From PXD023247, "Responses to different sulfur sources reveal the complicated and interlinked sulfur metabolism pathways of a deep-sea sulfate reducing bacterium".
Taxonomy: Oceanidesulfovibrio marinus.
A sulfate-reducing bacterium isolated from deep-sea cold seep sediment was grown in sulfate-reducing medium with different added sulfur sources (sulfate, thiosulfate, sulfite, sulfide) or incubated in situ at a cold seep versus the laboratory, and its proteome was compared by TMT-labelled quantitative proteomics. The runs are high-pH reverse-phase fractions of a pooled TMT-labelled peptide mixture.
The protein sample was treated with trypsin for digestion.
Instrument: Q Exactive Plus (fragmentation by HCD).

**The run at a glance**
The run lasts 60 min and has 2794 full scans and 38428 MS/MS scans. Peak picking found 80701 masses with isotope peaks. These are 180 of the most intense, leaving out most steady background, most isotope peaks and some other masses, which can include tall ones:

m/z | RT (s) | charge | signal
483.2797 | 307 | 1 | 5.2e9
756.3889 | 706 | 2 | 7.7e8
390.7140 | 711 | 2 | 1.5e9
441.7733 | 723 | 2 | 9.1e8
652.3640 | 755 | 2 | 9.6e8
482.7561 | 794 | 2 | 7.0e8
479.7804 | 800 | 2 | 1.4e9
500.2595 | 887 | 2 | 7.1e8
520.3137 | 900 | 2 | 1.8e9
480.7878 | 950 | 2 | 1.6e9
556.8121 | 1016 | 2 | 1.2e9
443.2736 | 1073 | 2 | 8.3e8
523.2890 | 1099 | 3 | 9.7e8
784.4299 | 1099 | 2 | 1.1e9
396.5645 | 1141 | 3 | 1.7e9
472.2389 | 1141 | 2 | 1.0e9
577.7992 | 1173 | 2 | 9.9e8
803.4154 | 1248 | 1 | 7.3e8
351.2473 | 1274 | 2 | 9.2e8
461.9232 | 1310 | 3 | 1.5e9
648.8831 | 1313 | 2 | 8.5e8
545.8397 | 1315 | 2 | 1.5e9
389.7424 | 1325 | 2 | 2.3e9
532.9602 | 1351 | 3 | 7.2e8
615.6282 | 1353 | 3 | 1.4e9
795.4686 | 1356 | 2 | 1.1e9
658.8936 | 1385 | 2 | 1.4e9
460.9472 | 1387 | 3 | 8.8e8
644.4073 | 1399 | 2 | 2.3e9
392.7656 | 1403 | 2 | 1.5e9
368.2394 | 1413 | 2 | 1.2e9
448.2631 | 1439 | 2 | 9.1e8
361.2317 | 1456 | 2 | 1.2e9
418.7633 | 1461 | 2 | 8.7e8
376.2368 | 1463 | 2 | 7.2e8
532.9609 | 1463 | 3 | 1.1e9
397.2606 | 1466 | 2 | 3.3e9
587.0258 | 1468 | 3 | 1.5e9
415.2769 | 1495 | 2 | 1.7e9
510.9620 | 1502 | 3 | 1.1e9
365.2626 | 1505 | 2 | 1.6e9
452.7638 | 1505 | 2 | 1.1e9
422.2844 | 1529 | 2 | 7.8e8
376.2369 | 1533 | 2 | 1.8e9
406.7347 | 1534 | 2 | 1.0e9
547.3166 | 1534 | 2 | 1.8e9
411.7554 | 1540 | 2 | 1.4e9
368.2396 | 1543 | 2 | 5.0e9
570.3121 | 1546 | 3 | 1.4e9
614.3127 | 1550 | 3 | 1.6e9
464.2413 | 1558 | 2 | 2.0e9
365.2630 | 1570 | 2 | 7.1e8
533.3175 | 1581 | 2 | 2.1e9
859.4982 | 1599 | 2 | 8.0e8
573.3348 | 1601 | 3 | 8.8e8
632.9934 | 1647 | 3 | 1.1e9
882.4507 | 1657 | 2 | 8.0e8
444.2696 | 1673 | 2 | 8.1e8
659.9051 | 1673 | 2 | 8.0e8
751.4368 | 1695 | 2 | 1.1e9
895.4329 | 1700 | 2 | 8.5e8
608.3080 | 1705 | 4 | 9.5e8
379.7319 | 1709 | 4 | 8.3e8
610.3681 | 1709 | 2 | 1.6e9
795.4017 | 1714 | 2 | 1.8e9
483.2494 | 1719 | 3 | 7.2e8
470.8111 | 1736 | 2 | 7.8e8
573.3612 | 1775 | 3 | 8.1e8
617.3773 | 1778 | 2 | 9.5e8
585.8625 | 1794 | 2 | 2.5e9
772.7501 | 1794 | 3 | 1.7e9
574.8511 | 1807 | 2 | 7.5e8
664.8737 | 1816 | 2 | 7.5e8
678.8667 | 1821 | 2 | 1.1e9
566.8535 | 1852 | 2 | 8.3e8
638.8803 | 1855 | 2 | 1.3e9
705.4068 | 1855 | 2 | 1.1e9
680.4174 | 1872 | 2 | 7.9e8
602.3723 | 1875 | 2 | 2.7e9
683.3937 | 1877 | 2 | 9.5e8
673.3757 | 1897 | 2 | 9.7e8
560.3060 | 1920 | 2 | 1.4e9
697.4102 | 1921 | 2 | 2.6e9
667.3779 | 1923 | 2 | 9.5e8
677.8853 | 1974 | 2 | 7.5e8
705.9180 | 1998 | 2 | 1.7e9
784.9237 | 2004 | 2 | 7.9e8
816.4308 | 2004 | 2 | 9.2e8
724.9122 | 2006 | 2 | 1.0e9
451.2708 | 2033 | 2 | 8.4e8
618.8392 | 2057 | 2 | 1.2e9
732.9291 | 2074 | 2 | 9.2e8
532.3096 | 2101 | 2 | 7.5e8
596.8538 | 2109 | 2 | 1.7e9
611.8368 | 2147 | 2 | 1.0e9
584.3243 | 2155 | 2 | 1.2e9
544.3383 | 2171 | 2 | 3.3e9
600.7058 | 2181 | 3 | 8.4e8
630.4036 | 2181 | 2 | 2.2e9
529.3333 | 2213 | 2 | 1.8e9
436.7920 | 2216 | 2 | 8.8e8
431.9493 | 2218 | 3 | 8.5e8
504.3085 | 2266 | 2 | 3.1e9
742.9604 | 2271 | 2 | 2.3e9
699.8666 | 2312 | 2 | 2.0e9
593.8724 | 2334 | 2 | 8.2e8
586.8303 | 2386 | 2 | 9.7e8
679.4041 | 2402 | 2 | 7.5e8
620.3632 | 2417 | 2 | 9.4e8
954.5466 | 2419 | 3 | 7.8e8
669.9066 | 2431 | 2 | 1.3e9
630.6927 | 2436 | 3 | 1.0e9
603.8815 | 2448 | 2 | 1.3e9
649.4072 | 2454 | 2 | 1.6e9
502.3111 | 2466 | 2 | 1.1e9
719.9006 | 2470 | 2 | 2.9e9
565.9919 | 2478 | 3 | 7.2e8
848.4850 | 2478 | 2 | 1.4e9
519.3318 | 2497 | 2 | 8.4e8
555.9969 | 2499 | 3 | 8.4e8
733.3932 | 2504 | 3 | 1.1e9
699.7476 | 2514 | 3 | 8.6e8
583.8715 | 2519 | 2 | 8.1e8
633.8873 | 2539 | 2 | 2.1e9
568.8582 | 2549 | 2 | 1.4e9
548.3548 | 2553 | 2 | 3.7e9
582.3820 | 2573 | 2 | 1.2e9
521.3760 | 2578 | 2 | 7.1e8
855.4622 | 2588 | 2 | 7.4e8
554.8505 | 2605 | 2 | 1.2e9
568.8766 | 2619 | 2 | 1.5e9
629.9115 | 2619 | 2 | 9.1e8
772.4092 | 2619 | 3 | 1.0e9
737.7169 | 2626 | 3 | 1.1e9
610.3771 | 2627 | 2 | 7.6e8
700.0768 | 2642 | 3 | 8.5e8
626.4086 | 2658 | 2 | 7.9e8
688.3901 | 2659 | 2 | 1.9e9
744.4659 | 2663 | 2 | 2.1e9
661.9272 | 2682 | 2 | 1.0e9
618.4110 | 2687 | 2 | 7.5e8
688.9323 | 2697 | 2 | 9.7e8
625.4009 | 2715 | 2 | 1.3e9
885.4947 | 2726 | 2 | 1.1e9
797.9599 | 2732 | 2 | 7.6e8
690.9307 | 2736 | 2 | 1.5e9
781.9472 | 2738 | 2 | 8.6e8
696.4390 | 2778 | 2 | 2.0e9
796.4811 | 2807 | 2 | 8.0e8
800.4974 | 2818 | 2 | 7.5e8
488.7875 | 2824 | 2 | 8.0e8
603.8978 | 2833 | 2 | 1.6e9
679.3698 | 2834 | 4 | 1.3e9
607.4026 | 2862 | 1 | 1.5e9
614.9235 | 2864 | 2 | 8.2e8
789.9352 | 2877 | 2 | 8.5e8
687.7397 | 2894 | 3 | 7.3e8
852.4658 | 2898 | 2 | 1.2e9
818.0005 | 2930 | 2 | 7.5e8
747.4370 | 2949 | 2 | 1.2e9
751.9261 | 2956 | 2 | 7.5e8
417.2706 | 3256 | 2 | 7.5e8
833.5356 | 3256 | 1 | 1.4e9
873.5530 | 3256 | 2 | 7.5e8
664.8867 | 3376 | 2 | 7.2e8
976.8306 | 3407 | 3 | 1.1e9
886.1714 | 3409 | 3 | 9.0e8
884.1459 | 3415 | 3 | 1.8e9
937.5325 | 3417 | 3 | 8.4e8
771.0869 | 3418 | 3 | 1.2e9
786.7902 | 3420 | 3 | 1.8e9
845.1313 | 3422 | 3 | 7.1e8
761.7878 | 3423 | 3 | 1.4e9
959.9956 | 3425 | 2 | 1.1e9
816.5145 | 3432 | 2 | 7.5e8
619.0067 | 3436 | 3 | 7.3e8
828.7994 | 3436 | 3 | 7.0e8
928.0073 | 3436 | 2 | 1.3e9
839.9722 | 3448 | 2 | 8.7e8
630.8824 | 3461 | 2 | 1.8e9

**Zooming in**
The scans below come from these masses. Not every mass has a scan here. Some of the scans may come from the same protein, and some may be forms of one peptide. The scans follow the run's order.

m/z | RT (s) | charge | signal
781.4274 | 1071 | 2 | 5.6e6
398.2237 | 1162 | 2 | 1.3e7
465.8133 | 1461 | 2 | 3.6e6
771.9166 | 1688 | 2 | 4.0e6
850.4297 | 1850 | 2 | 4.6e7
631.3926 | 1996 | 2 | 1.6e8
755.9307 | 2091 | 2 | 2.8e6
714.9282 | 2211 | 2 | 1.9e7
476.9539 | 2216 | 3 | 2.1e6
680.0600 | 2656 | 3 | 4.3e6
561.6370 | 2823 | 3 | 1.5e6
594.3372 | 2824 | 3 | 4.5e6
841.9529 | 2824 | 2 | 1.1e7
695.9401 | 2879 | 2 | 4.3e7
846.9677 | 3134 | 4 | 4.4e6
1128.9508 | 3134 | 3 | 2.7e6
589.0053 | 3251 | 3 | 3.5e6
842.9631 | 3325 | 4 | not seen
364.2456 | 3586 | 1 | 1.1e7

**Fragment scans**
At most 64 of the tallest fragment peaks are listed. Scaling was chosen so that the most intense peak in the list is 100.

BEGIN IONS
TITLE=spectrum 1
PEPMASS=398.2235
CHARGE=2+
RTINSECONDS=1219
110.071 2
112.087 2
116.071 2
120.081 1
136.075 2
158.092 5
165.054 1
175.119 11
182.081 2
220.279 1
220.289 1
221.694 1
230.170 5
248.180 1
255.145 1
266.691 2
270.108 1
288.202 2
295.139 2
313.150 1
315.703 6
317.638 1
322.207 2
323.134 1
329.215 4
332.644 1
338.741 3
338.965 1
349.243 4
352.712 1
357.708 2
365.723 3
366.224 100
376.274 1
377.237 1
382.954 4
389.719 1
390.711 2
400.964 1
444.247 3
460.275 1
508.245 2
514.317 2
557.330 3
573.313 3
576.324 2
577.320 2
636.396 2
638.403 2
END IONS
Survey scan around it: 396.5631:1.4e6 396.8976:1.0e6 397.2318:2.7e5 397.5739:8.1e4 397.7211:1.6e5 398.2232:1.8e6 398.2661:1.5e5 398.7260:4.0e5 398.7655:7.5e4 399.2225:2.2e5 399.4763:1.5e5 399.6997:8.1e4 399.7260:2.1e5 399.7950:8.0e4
Possible peptides: no confident match

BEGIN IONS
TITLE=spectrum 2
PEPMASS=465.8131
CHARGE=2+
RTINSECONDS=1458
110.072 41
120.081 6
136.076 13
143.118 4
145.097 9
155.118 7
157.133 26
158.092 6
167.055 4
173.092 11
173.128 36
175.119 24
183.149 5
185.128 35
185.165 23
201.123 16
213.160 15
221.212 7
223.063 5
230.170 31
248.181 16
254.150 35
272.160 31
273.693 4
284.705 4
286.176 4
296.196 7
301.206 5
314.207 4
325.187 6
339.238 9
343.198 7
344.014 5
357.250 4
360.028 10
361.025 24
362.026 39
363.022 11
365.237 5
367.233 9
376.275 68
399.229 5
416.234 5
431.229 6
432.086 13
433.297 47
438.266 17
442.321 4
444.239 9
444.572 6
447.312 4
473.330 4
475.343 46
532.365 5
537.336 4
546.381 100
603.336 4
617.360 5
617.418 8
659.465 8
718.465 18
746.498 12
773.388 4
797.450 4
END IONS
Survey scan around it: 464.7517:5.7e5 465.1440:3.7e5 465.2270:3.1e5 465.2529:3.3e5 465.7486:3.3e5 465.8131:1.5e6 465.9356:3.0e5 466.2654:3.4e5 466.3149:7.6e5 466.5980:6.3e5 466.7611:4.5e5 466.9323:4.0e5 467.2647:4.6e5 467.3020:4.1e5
Possible peptides:
1. LASIAVK[TMT6plex] | 0.50
2. LASLAVK[TMT6plex] | 0.50
These differ only by I and L, which have the same mass.
Peak assignments, assuming the first: 157.133 -> a2+; 173.128 -> internal SI-CO; 185.128 -> b2+; 201.123 -> internal SI; 230.170 -> tag ion; 254.150 -> b3-H2O+; 272.160 -> b3+; 343.198 -> internal ASIA; 365.237 -> y5-NH3++; 367.233 -> b4-H2O+; 376.275 -> y1+; 438.266 -> b5-H2O+; 475.343 -> y2+; 537.336 -> b6-H2O+; 546.381 -> y3+; 659.465 -> y4+; 746.498 -> y5+

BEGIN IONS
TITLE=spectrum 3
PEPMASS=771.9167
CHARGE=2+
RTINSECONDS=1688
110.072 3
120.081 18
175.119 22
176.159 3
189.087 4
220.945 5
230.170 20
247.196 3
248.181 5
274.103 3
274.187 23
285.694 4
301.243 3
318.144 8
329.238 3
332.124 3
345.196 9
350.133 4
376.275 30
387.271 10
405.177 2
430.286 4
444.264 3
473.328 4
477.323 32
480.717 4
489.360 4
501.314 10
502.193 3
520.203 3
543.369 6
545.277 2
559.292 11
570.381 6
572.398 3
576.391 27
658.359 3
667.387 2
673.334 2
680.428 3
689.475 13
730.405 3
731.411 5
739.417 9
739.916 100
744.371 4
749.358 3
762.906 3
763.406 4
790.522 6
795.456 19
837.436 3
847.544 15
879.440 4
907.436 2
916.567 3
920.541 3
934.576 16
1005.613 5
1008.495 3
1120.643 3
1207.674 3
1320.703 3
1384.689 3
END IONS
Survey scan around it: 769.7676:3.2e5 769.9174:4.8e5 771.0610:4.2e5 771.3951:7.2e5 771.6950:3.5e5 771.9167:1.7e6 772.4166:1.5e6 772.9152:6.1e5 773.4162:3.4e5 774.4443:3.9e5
Possible peptides:
1. [TMT6plex]-DVDNAYM[Oxidation]IK[TMT6plex] | 0.90
Peak assignments: 230.170 -> tag ion; 345.196 -> b1+; 376.275 -> y1+; 444.264 -> b2+; 489.360 -> y2+; 559.292 -> b3+; 572.398 -> y3-CH4SO+; 673.334 -> b4+; 739.916 -> precursor-CH4SO++; 744.371 -> b5+; 762.906 -> precursor-H2O++; 763.406 -> precursor-NH3++; 879.440 -> a6+; 907.436 -> b6+; 920.541 -> y6-CH4SO+

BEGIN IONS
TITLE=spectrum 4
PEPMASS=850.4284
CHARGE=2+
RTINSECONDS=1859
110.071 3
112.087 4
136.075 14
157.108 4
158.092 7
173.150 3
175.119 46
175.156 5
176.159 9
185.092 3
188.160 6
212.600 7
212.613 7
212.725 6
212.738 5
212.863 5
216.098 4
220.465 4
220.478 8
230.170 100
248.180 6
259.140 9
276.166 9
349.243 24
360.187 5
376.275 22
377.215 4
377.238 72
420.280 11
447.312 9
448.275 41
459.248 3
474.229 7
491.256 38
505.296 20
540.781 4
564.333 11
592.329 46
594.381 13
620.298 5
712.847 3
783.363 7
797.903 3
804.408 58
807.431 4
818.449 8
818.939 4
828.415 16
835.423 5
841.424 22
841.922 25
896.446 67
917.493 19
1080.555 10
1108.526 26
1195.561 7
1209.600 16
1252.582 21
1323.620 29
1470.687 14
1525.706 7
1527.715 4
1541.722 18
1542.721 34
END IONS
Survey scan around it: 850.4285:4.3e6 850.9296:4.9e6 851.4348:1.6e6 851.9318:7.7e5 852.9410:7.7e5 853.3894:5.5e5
Possible peptides:
1. [TMT6plex]-FAGSPDLYENTTR | 0.99
Peak assignments: 112.087 -> imm. R-NH3; 136.075 -> imm. Y; 157.108 -> y1-H2O+; 158.092 -> y1-NH3+; 175.119 -> y1+; 185.092 -> internal SP; 216.098 -> internal NT; 230.170 -> tag ion; 259.140 -> y2-NH3+; 276.166 -> y2+; 349.243 -> a1+; 360.187 -> y3-NH3+; 377.215 -> y3+; 377.238 -> b1+; 420.280 -> a2+; 448.275 -> b2+; 474.229 -> y4-NH3+; 491.256 -> y4+; 505.296 -> b3+; 564.333 -> a4+; 592.329 -> b4+; 620.298 -> y5+; 783.363 -> y6+; 804.408 -> b6+; 841.424 -> precursor-H2O++; 841.922 -> precursor-NH3++; 896.446 -> y7+; 917.493 -> b7+; 1080.555 -> b8+; 1108.526 -> y9+; 1195.561 -> y10+; 1209.600 -> b9+; 1252.582 -> y11+

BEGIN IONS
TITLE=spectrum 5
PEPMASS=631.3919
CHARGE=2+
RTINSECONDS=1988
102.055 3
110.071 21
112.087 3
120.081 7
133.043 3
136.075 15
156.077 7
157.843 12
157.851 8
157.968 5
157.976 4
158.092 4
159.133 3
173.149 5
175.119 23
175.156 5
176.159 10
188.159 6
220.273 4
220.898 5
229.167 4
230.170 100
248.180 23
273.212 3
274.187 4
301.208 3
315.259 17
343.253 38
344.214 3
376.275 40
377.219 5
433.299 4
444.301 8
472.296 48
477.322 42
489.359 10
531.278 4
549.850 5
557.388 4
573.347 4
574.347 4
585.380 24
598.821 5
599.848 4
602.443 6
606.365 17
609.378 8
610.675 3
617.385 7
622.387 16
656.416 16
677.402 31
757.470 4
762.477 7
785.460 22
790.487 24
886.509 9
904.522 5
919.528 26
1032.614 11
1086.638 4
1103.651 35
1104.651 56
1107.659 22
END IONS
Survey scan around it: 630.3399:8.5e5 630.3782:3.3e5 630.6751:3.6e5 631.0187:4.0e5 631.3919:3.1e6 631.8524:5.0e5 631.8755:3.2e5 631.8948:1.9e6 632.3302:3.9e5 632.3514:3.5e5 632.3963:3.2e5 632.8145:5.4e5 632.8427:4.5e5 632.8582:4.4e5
Possible peptides:
1. [TMT6plex]-LELAETK[TMT6plex] | 0.99
Peak assignments: 102.055 -> imm. E; 230.170 -> tag ion; 315.259 -> a1+; 343.253 -> b1+; 376.275 -> y1+; 444.301 -> a2+; 472.296 -> b2+; 477.322 -> y2+; 557.388 -> a3+; 585.380 -> b3+; 606.365 -> y3+; 622.387 -> precursor-H2O++; 656.416 -> b4+; 677.402 -> y4+; 757.470 -> a5+; 785.460 -> b5+; 790.487 -> y5+; 886.509 -> b6+; 919.528 -> y6+

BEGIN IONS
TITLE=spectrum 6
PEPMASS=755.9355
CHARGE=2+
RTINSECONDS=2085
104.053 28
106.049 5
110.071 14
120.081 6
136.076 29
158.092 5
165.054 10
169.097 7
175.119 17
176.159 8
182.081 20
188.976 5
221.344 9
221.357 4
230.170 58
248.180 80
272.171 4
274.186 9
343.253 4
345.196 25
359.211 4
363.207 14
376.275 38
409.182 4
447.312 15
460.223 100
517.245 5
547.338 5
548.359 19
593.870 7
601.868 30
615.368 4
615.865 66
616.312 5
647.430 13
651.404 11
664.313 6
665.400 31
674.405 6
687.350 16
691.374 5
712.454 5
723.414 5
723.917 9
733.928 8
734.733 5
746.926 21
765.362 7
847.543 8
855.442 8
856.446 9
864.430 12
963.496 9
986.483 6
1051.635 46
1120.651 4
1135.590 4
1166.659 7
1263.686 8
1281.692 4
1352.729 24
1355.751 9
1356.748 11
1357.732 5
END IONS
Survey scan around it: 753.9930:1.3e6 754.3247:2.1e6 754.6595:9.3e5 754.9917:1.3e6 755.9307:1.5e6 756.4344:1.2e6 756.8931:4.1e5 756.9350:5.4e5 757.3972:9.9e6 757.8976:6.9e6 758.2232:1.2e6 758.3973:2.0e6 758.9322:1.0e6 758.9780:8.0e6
Possible peptides:
1. [TMT6plex]-DN[Deamidated]GFTVVTAK[TMT6plex] | 0.90
Peak assignments: 120.081 -> imm. F; 230.170 -> tag ion; 345.196 -> b1+; 376.275 -> y1+; 447.312 -> y2+; 460.223 -> b2+; 517.245 -> b3+; 548.359 -> y3+; 647.430 -> y4+; 664.313 -> b4+; 746.926 -> precursor-H2O++; 765.362 -> b5+; 847.543 -> y6+; 864.430 -> b6+; 963.496 -> b7+; 1051.635 -> y8+; 1135.590 -> b9+; 1166.659 -> y9+

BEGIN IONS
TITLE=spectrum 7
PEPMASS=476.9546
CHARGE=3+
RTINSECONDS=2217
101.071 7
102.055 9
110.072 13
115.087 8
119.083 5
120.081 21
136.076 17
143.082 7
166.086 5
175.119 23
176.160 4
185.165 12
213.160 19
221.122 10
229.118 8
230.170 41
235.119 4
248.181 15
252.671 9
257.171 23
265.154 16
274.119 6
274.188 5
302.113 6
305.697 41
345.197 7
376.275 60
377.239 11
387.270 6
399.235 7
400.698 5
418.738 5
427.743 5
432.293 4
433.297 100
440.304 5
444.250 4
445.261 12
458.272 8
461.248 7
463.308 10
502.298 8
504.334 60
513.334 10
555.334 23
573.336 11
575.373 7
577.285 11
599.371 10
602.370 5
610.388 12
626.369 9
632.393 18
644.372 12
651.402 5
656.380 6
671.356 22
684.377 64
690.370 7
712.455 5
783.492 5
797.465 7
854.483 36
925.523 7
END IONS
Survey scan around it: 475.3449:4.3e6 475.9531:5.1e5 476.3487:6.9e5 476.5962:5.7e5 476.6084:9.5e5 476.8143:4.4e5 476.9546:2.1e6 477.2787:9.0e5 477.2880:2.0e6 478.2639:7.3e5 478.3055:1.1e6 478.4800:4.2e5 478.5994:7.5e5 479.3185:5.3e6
Possible peptides:
1. [TMT6plex]-PLDELGAAGK[TMT6plex] | 0.99
Peak assignments: 102.055 -> imm. E; 115.087 -> internal AA-CO; 143.082 -> internal AA; 229.118 -> internal LD; 230.170 -> tag ion; 252.671 -> y3++; 376.275 -> y1+; 433.297 -> y2+; 440.304 -> b2+; 504.334 -> y3+; 555.334 -> b3+; 575.373 -> y4+; 632.393 -> y5+; 656.380 -> a4+; 684.377 -> b4+; 797.465 -> b5+; 854.483 -> b6+; 925.523 -> b7+

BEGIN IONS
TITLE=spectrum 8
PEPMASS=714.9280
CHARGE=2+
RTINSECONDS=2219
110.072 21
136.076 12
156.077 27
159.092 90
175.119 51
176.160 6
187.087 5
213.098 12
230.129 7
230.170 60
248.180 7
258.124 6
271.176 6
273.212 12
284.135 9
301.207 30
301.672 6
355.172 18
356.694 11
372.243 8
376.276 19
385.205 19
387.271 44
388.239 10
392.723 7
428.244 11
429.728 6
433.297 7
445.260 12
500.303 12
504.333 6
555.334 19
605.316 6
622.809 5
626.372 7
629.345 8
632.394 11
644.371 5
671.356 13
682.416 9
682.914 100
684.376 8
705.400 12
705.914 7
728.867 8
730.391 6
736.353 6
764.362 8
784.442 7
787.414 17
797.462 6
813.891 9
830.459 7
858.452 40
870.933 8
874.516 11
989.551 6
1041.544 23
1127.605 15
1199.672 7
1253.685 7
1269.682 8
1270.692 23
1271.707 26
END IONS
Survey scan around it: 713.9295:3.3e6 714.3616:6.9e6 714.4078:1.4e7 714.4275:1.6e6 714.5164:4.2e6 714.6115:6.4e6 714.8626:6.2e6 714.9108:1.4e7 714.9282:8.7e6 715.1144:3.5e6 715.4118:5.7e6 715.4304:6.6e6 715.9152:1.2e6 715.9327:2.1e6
Same neutral mass as scan 7, in a different charge state and at about the same time. Shared peaks include that scan's b3+, b4+, b5+, y1+, y2+, y3+ and y5+.
Possible peptides:
1. [TMT6plex]-PLDELGAAGK[TMT6plex] | 0.90
Peak assignments: 230.170 -> tag ion; 376.276 -> y1+; 433.297 -> y2+; 504.333 -> y3+; 555.334 -> b3+; 632.394 -> y5+; 684.376 -> b4+; 705.914 -> precursor-H2O++; 797.462 -> b5+; 874.516 -> y7+; 989.551 -> y8+

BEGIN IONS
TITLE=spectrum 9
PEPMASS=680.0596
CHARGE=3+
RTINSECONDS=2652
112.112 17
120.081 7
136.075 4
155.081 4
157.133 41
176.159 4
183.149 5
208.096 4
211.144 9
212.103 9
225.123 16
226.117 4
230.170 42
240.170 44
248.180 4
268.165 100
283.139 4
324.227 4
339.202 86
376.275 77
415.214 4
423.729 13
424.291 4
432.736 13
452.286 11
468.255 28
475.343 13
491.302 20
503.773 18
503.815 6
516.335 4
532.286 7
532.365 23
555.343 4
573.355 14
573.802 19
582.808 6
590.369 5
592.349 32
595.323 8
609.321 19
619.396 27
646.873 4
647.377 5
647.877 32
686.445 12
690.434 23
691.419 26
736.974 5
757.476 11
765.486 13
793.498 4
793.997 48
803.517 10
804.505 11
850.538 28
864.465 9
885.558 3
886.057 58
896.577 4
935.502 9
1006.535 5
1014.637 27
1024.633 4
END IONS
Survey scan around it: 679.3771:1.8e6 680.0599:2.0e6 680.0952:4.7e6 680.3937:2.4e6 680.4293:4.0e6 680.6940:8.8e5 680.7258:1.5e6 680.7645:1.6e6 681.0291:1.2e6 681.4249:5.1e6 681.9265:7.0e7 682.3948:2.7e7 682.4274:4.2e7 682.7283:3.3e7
Possible peptides:
1. [TMT6plex]-FITDSAAAGTAIASGVK[TMT6plex] | 0.99
Peak assignments: 120.081 -> imm. F; 230.170 -> tag ion; 376.275 -> y1+; 475.343 -> y2+; 532.365 -> y3+; 573.355 -> b3-H2O+; 619.396 -> y4+; 690.434 -> y5+; 803.517 -> y6+; 864.465 -> b6+; 935.502 -> b7+; 1006.535 -> b8+

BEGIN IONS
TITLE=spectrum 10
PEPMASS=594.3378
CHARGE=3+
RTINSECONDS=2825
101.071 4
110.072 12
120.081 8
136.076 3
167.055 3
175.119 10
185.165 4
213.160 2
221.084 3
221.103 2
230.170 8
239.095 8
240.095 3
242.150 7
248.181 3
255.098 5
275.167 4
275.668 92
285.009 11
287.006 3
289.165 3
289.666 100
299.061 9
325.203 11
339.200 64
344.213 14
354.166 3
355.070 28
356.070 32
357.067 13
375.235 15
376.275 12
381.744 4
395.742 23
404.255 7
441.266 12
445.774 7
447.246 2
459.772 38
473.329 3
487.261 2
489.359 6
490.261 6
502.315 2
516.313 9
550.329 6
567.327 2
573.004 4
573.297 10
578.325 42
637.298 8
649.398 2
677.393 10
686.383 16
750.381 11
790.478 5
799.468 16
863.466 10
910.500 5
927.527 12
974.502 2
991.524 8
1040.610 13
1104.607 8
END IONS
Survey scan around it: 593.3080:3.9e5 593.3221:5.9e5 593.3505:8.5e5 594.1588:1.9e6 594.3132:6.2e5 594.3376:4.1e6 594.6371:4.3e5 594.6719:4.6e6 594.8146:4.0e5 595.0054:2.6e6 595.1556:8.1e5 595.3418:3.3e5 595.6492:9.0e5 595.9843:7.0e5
Possible peptides:
1. [TMT6plex]-NPHVLQLLM[Oxidation]DSLR | 0.99
Peak assignments: 101.071 -> imm. Q; 110.072 -> imm. H; 175.119 -> y1+; 185.165 -> internal VL-CO; 213.160 -> internal VL; 230.170 -> tag ion; 242.150 -> internal LQ; 289.666 -> b3++; 339.200 -> b4++; 344.213 -> b1+; 375.235 -> y3+; 395.742 -> b5++; 441.266 -> b2+; 459.772 -> b6++; 487.261 -> y8-H2O++; 490.261 -> y4+; 516.313 -> b7++; 550.329 -> a3+; 573.004 -> precursor-CH4SO+++; 573.297 -> y5-CH4SO+; 578.325 -> b3+; 637.298 -> y5+; 649.398 -> a4+; 677.393 -> b4+; 686.383 -> y6-CH4SO+; 750.381 -> y6+; 790.478 -> b5+; 799.468 -> y7-CH4SO+; 863.466 -> y7+; 927.527 -> y8-CH4SO+; 974.502 -> y8-NH3+; 991.524 -> y8+; 1040.610 -> y9-CH4SO+; 1104.607 -> y9+

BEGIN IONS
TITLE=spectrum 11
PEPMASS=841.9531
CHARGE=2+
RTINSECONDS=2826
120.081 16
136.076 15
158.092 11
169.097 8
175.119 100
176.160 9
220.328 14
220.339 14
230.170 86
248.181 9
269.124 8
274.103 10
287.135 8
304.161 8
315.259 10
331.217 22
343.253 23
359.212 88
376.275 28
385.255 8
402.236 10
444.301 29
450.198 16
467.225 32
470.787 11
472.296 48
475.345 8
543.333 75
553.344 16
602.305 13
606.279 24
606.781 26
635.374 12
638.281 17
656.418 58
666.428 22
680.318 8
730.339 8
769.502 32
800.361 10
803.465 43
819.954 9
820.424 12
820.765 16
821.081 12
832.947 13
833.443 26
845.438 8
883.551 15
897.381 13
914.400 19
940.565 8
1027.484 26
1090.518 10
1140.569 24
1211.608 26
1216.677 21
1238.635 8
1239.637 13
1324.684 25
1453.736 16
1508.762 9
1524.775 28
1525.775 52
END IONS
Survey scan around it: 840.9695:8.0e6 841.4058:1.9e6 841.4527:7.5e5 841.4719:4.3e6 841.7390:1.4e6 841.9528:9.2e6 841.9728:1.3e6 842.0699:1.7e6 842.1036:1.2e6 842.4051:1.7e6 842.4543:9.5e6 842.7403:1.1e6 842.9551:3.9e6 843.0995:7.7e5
Possible peptides:
1. [TMT6plex]-ELAIINGFEYER | 0.99
Peak assignments: 120.081 -> imm. F; 136.076 -> imm. Y; 158.092 -> y1-NH3+; 175.119 -> y1+; 230.170 -> tag ion; 287.135 -> y2-NH3+; 304.161 -> y2+; 331.217 -> a1+; 359.212 -> b1+; 444.301 -> a2+; 450.198 -> y3-NH3+; 467.225 -> y3+; 472.296 -> b2+; 543.333 -> b3+; 656.418 -> b4+; 769.502 -> b5+; 800.361 -> y6+; 832.947 -> precursor-H2O++; 833.443 -> precursor-NH3++; 883.551 -> b6+; 897.381 -> y7-NH3+; 914.400 -> y7+; 940.565 -> b7+; 1027.484 -> y8+; 1140.569 -> y9+; 1211.608 -> y10+; 1216.677 -> b9+; 1324.684 -> y11+

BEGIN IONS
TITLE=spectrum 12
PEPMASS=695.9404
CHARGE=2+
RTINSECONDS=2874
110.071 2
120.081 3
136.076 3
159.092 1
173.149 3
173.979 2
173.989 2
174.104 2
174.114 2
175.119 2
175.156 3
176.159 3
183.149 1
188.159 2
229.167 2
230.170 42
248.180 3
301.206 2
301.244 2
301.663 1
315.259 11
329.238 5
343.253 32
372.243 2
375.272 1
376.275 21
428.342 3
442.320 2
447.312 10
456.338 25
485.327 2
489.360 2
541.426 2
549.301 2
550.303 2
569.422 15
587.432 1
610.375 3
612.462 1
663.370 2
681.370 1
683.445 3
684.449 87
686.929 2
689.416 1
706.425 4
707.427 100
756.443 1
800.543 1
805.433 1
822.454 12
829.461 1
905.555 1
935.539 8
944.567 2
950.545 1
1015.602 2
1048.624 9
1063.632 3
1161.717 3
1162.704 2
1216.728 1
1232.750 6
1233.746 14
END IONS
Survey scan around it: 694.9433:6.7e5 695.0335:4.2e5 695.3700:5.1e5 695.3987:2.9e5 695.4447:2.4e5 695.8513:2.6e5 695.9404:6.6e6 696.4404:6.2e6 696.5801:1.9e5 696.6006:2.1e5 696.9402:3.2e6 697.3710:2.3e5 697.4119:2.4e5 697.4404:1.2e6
Possible peptides:
1. [TMT6plex]-LLLDPYAK[TMT6plex] | 0.99
Peak assignments: 136.076 -> imm. Y; 230.170 -> tag ion; 315.259 -> a1+; 343.253 -> b1+; 376.275 -> y1+; 428.342 -> a2+; 447.312 -> y2+; 456.338 -> b2+; 541.426 -> a3+; 569.422 -> b3+; 610.375 -> y3+; 684.449 -> b4+; 686.929 -> precursor-H2O++; 689.416 -> y4-H2O+; 707.427 -> y4+; 805.433 -> y5-NH3+; 822.454 -> y5+; 935.539 -> y6+; 944.567 -> b6+; 1015.602 -> b7+; 1048.624 -> y7+

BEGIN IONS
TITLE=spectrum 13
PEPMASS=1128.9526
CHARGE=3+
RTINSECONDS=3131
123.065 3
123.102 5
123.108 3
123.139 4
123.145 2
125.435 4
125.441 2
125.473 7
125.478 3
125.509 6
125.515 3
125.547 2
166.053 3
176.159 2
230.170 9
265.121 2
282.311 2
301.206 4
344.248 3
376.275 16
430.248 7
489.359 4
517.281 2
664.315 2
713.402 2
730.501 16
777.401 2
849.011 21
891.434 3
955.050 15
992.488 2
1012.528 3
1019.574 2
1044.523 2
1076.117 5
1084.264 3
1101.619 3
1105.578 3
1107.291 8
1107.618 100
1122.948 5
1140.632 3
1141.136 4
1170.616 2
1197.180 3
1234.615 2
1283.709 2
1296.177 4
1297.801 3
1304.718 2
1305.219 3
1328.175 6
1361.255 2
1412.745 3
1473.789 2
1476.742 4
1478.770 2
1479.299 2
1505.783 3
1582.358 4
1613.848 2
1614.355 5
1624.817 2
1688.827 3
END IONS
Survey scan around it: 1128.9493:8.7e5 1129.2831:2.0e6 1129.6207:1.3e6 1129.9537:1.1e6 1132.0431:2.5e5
Possible peptides:
1. [TMT6plex]-AESM[Oxidation]LNTIEIEPDTAARPELIDQLIK[TMT6plex] | 0.99
Peak assignments: 230.170 -> tag ion; 301.206 -> b1+; 376.275 -> y1+; 430.248 -> b2+; 489.359 -> y2+; 517.281 -> b3+; 664.315 -> b4+; 713.402 -> b5-CH4SO+; 730.501 -> y4+; 777.401 -> b5+; 849.011 -> y13++; 891.434 -> b6+; 955.050 -> y15++; 992.488 -> b7+; 1019.574 -> y16++; 1044.523 -> b17++; 1076.117 -> y17++; 1105.578 -> b8+; 1107.618 -> precursor-CH4SO+++; 1122.948 -> precursor-H2O+++; 1140.632 -> y18++; 1141.136 -> y18++ iso1; 1170.616 -> b9-CH4SO+; 1197.180 -> y19++; 1234.615 -> b9+; 1283.709 -> b10-CH4SO+; 1297.801 -> y9+; 1304.718 -> y21++; 1305.219 -> y21++ iso1; 1328.175 -> b22++; 1361.255 -> y22++; 1412.745 -> b11-CH4SO+; 1476.742 -> b11+; 1624.817 -> b13-CH4SO+; 1688.827 -> b13+

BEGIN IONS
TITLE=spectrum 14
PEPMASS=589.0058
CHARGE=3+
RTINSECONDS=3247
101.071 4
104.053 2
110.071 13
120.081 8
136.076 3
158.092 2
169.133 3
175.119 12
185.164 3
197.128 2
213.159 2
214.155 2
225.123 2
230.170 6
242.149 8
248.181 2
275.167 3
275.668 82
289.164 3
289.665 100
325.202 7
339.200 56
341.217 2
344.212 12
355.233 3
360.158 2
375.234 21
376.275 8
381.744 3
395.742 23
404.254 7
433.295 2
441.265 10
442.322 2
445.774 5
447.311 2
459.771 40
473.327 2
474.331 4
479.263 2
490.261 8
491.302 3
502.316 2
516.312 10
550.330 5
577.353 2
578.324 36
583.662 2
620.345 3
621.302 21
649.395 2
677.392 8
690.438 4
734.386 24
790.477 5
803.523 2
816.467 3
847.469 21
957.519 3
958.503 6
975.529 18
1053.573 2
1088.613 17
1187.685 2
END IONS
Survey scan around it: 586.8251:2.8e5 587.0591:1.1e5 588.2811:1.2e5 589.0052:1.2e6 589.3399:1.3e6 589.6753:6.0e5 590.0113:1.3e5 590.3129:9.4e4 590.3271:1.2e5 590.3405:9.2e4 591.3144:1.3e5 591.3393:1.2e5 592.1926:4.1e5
Relative to scan 10, the neutral mass is about 16.00 Da lighter. The peaks in common include that scan's b4++, b5+, b5++, b6++, b7++, y1+, y3+ and y4+. Shifted by that mass: scan 10's y5+ to 621.302, y6+ to 734.386, y7+ to 847.469, y8+ to 975.529, y9+ to 1088.613.
Possible peptides:
1. [TMT6plex]-NPHVLQLLMDSLR | 0.99
Peak assignments: 101.071 -> imm. Q; 104.053 -> imm. M; 110.071 -> imm. H; 158.092 -> y1-NH3+; 175.119 -> y1+; 185.164 -> internal VL-CO; 213.159 -> internal VL; 214.155 -> internal LQ-CO; 230.170 -> tag ion; 242.149 -> internal LQ; 289.665 -> b3++; 339.200 -> b4++; 341.217 -> internal VLQ; 344.212 -> b1+; 355.233 -> internal LQL; 360.158 -> internal LMD; 375.234 -> y3+; 395.742 -> b5++; 441.265 -> b2+; 459.771 -> b6++; 479.263 -> y8-H2O++; 490.261 -> y4+; 516.312 -> b7++; 550.330 -> a3+; 578.324 -> b3+; 621.302 -> y5+; 649.395 -> a4+; 677.392 -> b4+; 734.386 -> y6+; 790.477 -> b5+; 847.469 -> y7+; 957.519 -> y8-H2O+; 958.503 -> y8-NH3+; 975.529 -> y8+; 1088.613 -> y9+; 1187.685 -> y10+

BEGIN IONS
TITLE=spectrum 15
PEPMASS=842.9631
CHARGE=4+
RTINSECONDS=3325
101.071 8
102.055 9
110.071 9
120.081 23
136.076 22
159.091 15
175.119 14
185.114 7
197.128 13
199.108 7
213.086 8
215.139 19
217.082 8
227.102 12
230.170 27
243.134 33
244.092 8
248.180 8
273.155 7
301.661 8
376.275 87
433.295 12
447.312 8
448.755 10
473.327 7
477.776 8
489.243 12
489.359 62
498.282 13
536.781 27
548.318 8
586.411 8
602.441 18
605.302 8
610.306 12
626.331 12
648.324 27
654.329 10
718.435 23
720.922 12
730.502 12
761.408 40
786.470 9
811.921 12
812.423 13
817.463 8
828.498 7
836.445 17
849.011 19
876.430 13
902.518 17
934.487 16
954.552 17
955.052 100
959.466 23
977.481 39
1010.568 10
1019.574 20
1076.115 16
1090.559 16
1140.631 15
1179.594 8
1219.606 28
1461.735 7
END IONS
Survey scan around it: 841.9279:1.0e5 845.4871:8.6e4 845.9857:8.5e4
Compared with scan 13, the neutral mass is about 16.01 Da lighter. Recurring here: that scan's y1+, y2+, y4+, y13++, y15++, y16++, y17++ and y18++.
Possible peptides:
1. [TMT6plex]-AESMLNTIEIEPDTAARPELIDQLIK[TMT6plex] | 0.90
Peak assignments: 101.071 -> imm. Q; 102.055 -> imm. E; 197.128 -> internal TI-H2O; 199.108 -> internal EP-CO; 213.086 -> internal PD; 215.139 -> internal TI; 217.082 -> internal ES; 227.102 -> internal EP; 230.170 -> tag ion; 243.134 -> internal IE; 244.092 -> internal DQ; 376.275 -> y1+; 489.359 -> y2+; 602.441 -> y3+; 648.324 -> b4+; 730.502 -> y4+; 761.408 -> b5+; 828.498 -> y5-NH3+; 849.011 -> y13++; 955.052 -> y15++; 959.466 -> b7-NH3+; 1010.568 -> y16-H2O++; 1019.574 -> y16++; 1076.115 -> y17++; 1140.631 -> y18++

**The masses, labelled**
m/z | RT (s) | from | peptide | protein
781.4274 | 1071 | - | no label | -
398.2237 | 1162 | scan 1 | no label | -
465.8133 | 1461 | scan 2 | LASIAVK[TMT6plex] (I or L uncertain) | Transmembrane protein (Alph_Pro_TM) (A0ABX6NHS3)
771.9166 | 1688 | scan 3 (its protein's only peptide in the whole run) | [TMT6plex]-DVDNAYM[Oxidation]IK[TMT6plex] | KRT2 of Homo sapiens (or a close relative), a contaminant (rests on one peptide)
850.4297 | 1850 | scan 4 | [TMT6plex]-FAGSPDLYENTTR | glgX
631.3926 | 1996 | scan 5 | [TMT6plex]-LELAETK[TMT6plex] | Uncharacterized protein (A0ABX6NDR9)
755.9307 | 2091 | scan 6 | [TMT6plex]-DN[Deamidated]GFTVVTAK[TMT6plex] | Alkaline phosphatase (A0ABX6ND43)
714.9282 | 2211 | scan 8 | [TMT6plex]-PLDELGAAGK[TMT6plex] | Transmembrane protein (Alph_Pro_TM) (A0ABX6NHS3)
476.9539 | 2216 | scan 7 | [TMT6plex]-PLDELGAAGK[TMT6plex] | Transmembrane protein (Alph_Pro_TM) (A0ABX6NHS3)
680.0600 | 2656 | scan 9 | [TMT6plex]-FITDSAAAGTAIASGVK[TMT6plex] | Alkaline phosphatase (A0ABX6ND43)
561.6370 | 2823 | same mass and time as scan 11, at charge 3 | [TMT6plex]-ELAIINGFEYER | Uncharacterized protein (A0ABX6NDR9)
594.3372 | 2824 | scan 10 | [TMT6plex]-NPHVLQLLM[Oxidation]DSLR | glgX
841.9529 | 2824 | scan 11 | [TMT6plex]-ELAIINGFEYER | Uncharacterized protein (A0ABX6NDR9)
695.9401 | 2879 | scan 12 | [TMT6plex]-LLLDPYAK[TMT6plex] | glgX
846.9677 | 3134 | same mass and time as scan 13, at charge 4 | [TMT6plex]-AESM[Oxidation]LNTIEIEPDTAARPELIDQLIK[TMT6plex] | Transmembrane protein (Alph_Pro_TM) (A0ABX6NHS3)
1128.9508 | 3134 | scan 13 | [TMT6plex]-AESM[Oxidation]LNTIEIEPDTAARPELIDQLIK[TMT6plex] | Transmembrane protein (Alph_Pro_TM) (A0ABX6NHS3)
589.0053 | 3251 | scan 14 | [TMT6plex]-NPHVLQLLMDSLR | glgX
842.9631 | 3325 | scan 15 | [TMT6plex]-AESMLNTIEIEPDTAARPELIDQLIK[TMT6plex] | Transmembrane protein (Alph_Pro_TM) (A0ABX6NHS3)
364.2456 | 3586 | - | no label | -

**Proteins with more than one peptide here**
- Scans 2, 7, 8, 13 and 15: 3 peptides of Transmembrane protein (Alph_Pro_TM) (E8L03_12550, A0ABX6NHS3). These scans cover residues 104-113, 117-142 and 186-192 of its 252 residues.
- Scans 4, 10, 12 and 14: 3 peptides of Glycogen debranching enzyme GlgX (glgX, A0A6P1ZEC9). These scans cover residues 90-97, 318-330 and 427-439 of its 700 residues.
- Scans 5 and 11: 2 peptides of Uncharacterized protein (E8L03_05335, A0ABX6NDR9). These scans cover residues 66-72 and 116-127 of its 175 residues.
- Scans 6 and 9: 2 peptides of Alkaline phosphatase (E8L03_06100, A0ABX6ND43). These scans cover residues 84-100 and 202-211 of its 494 residues.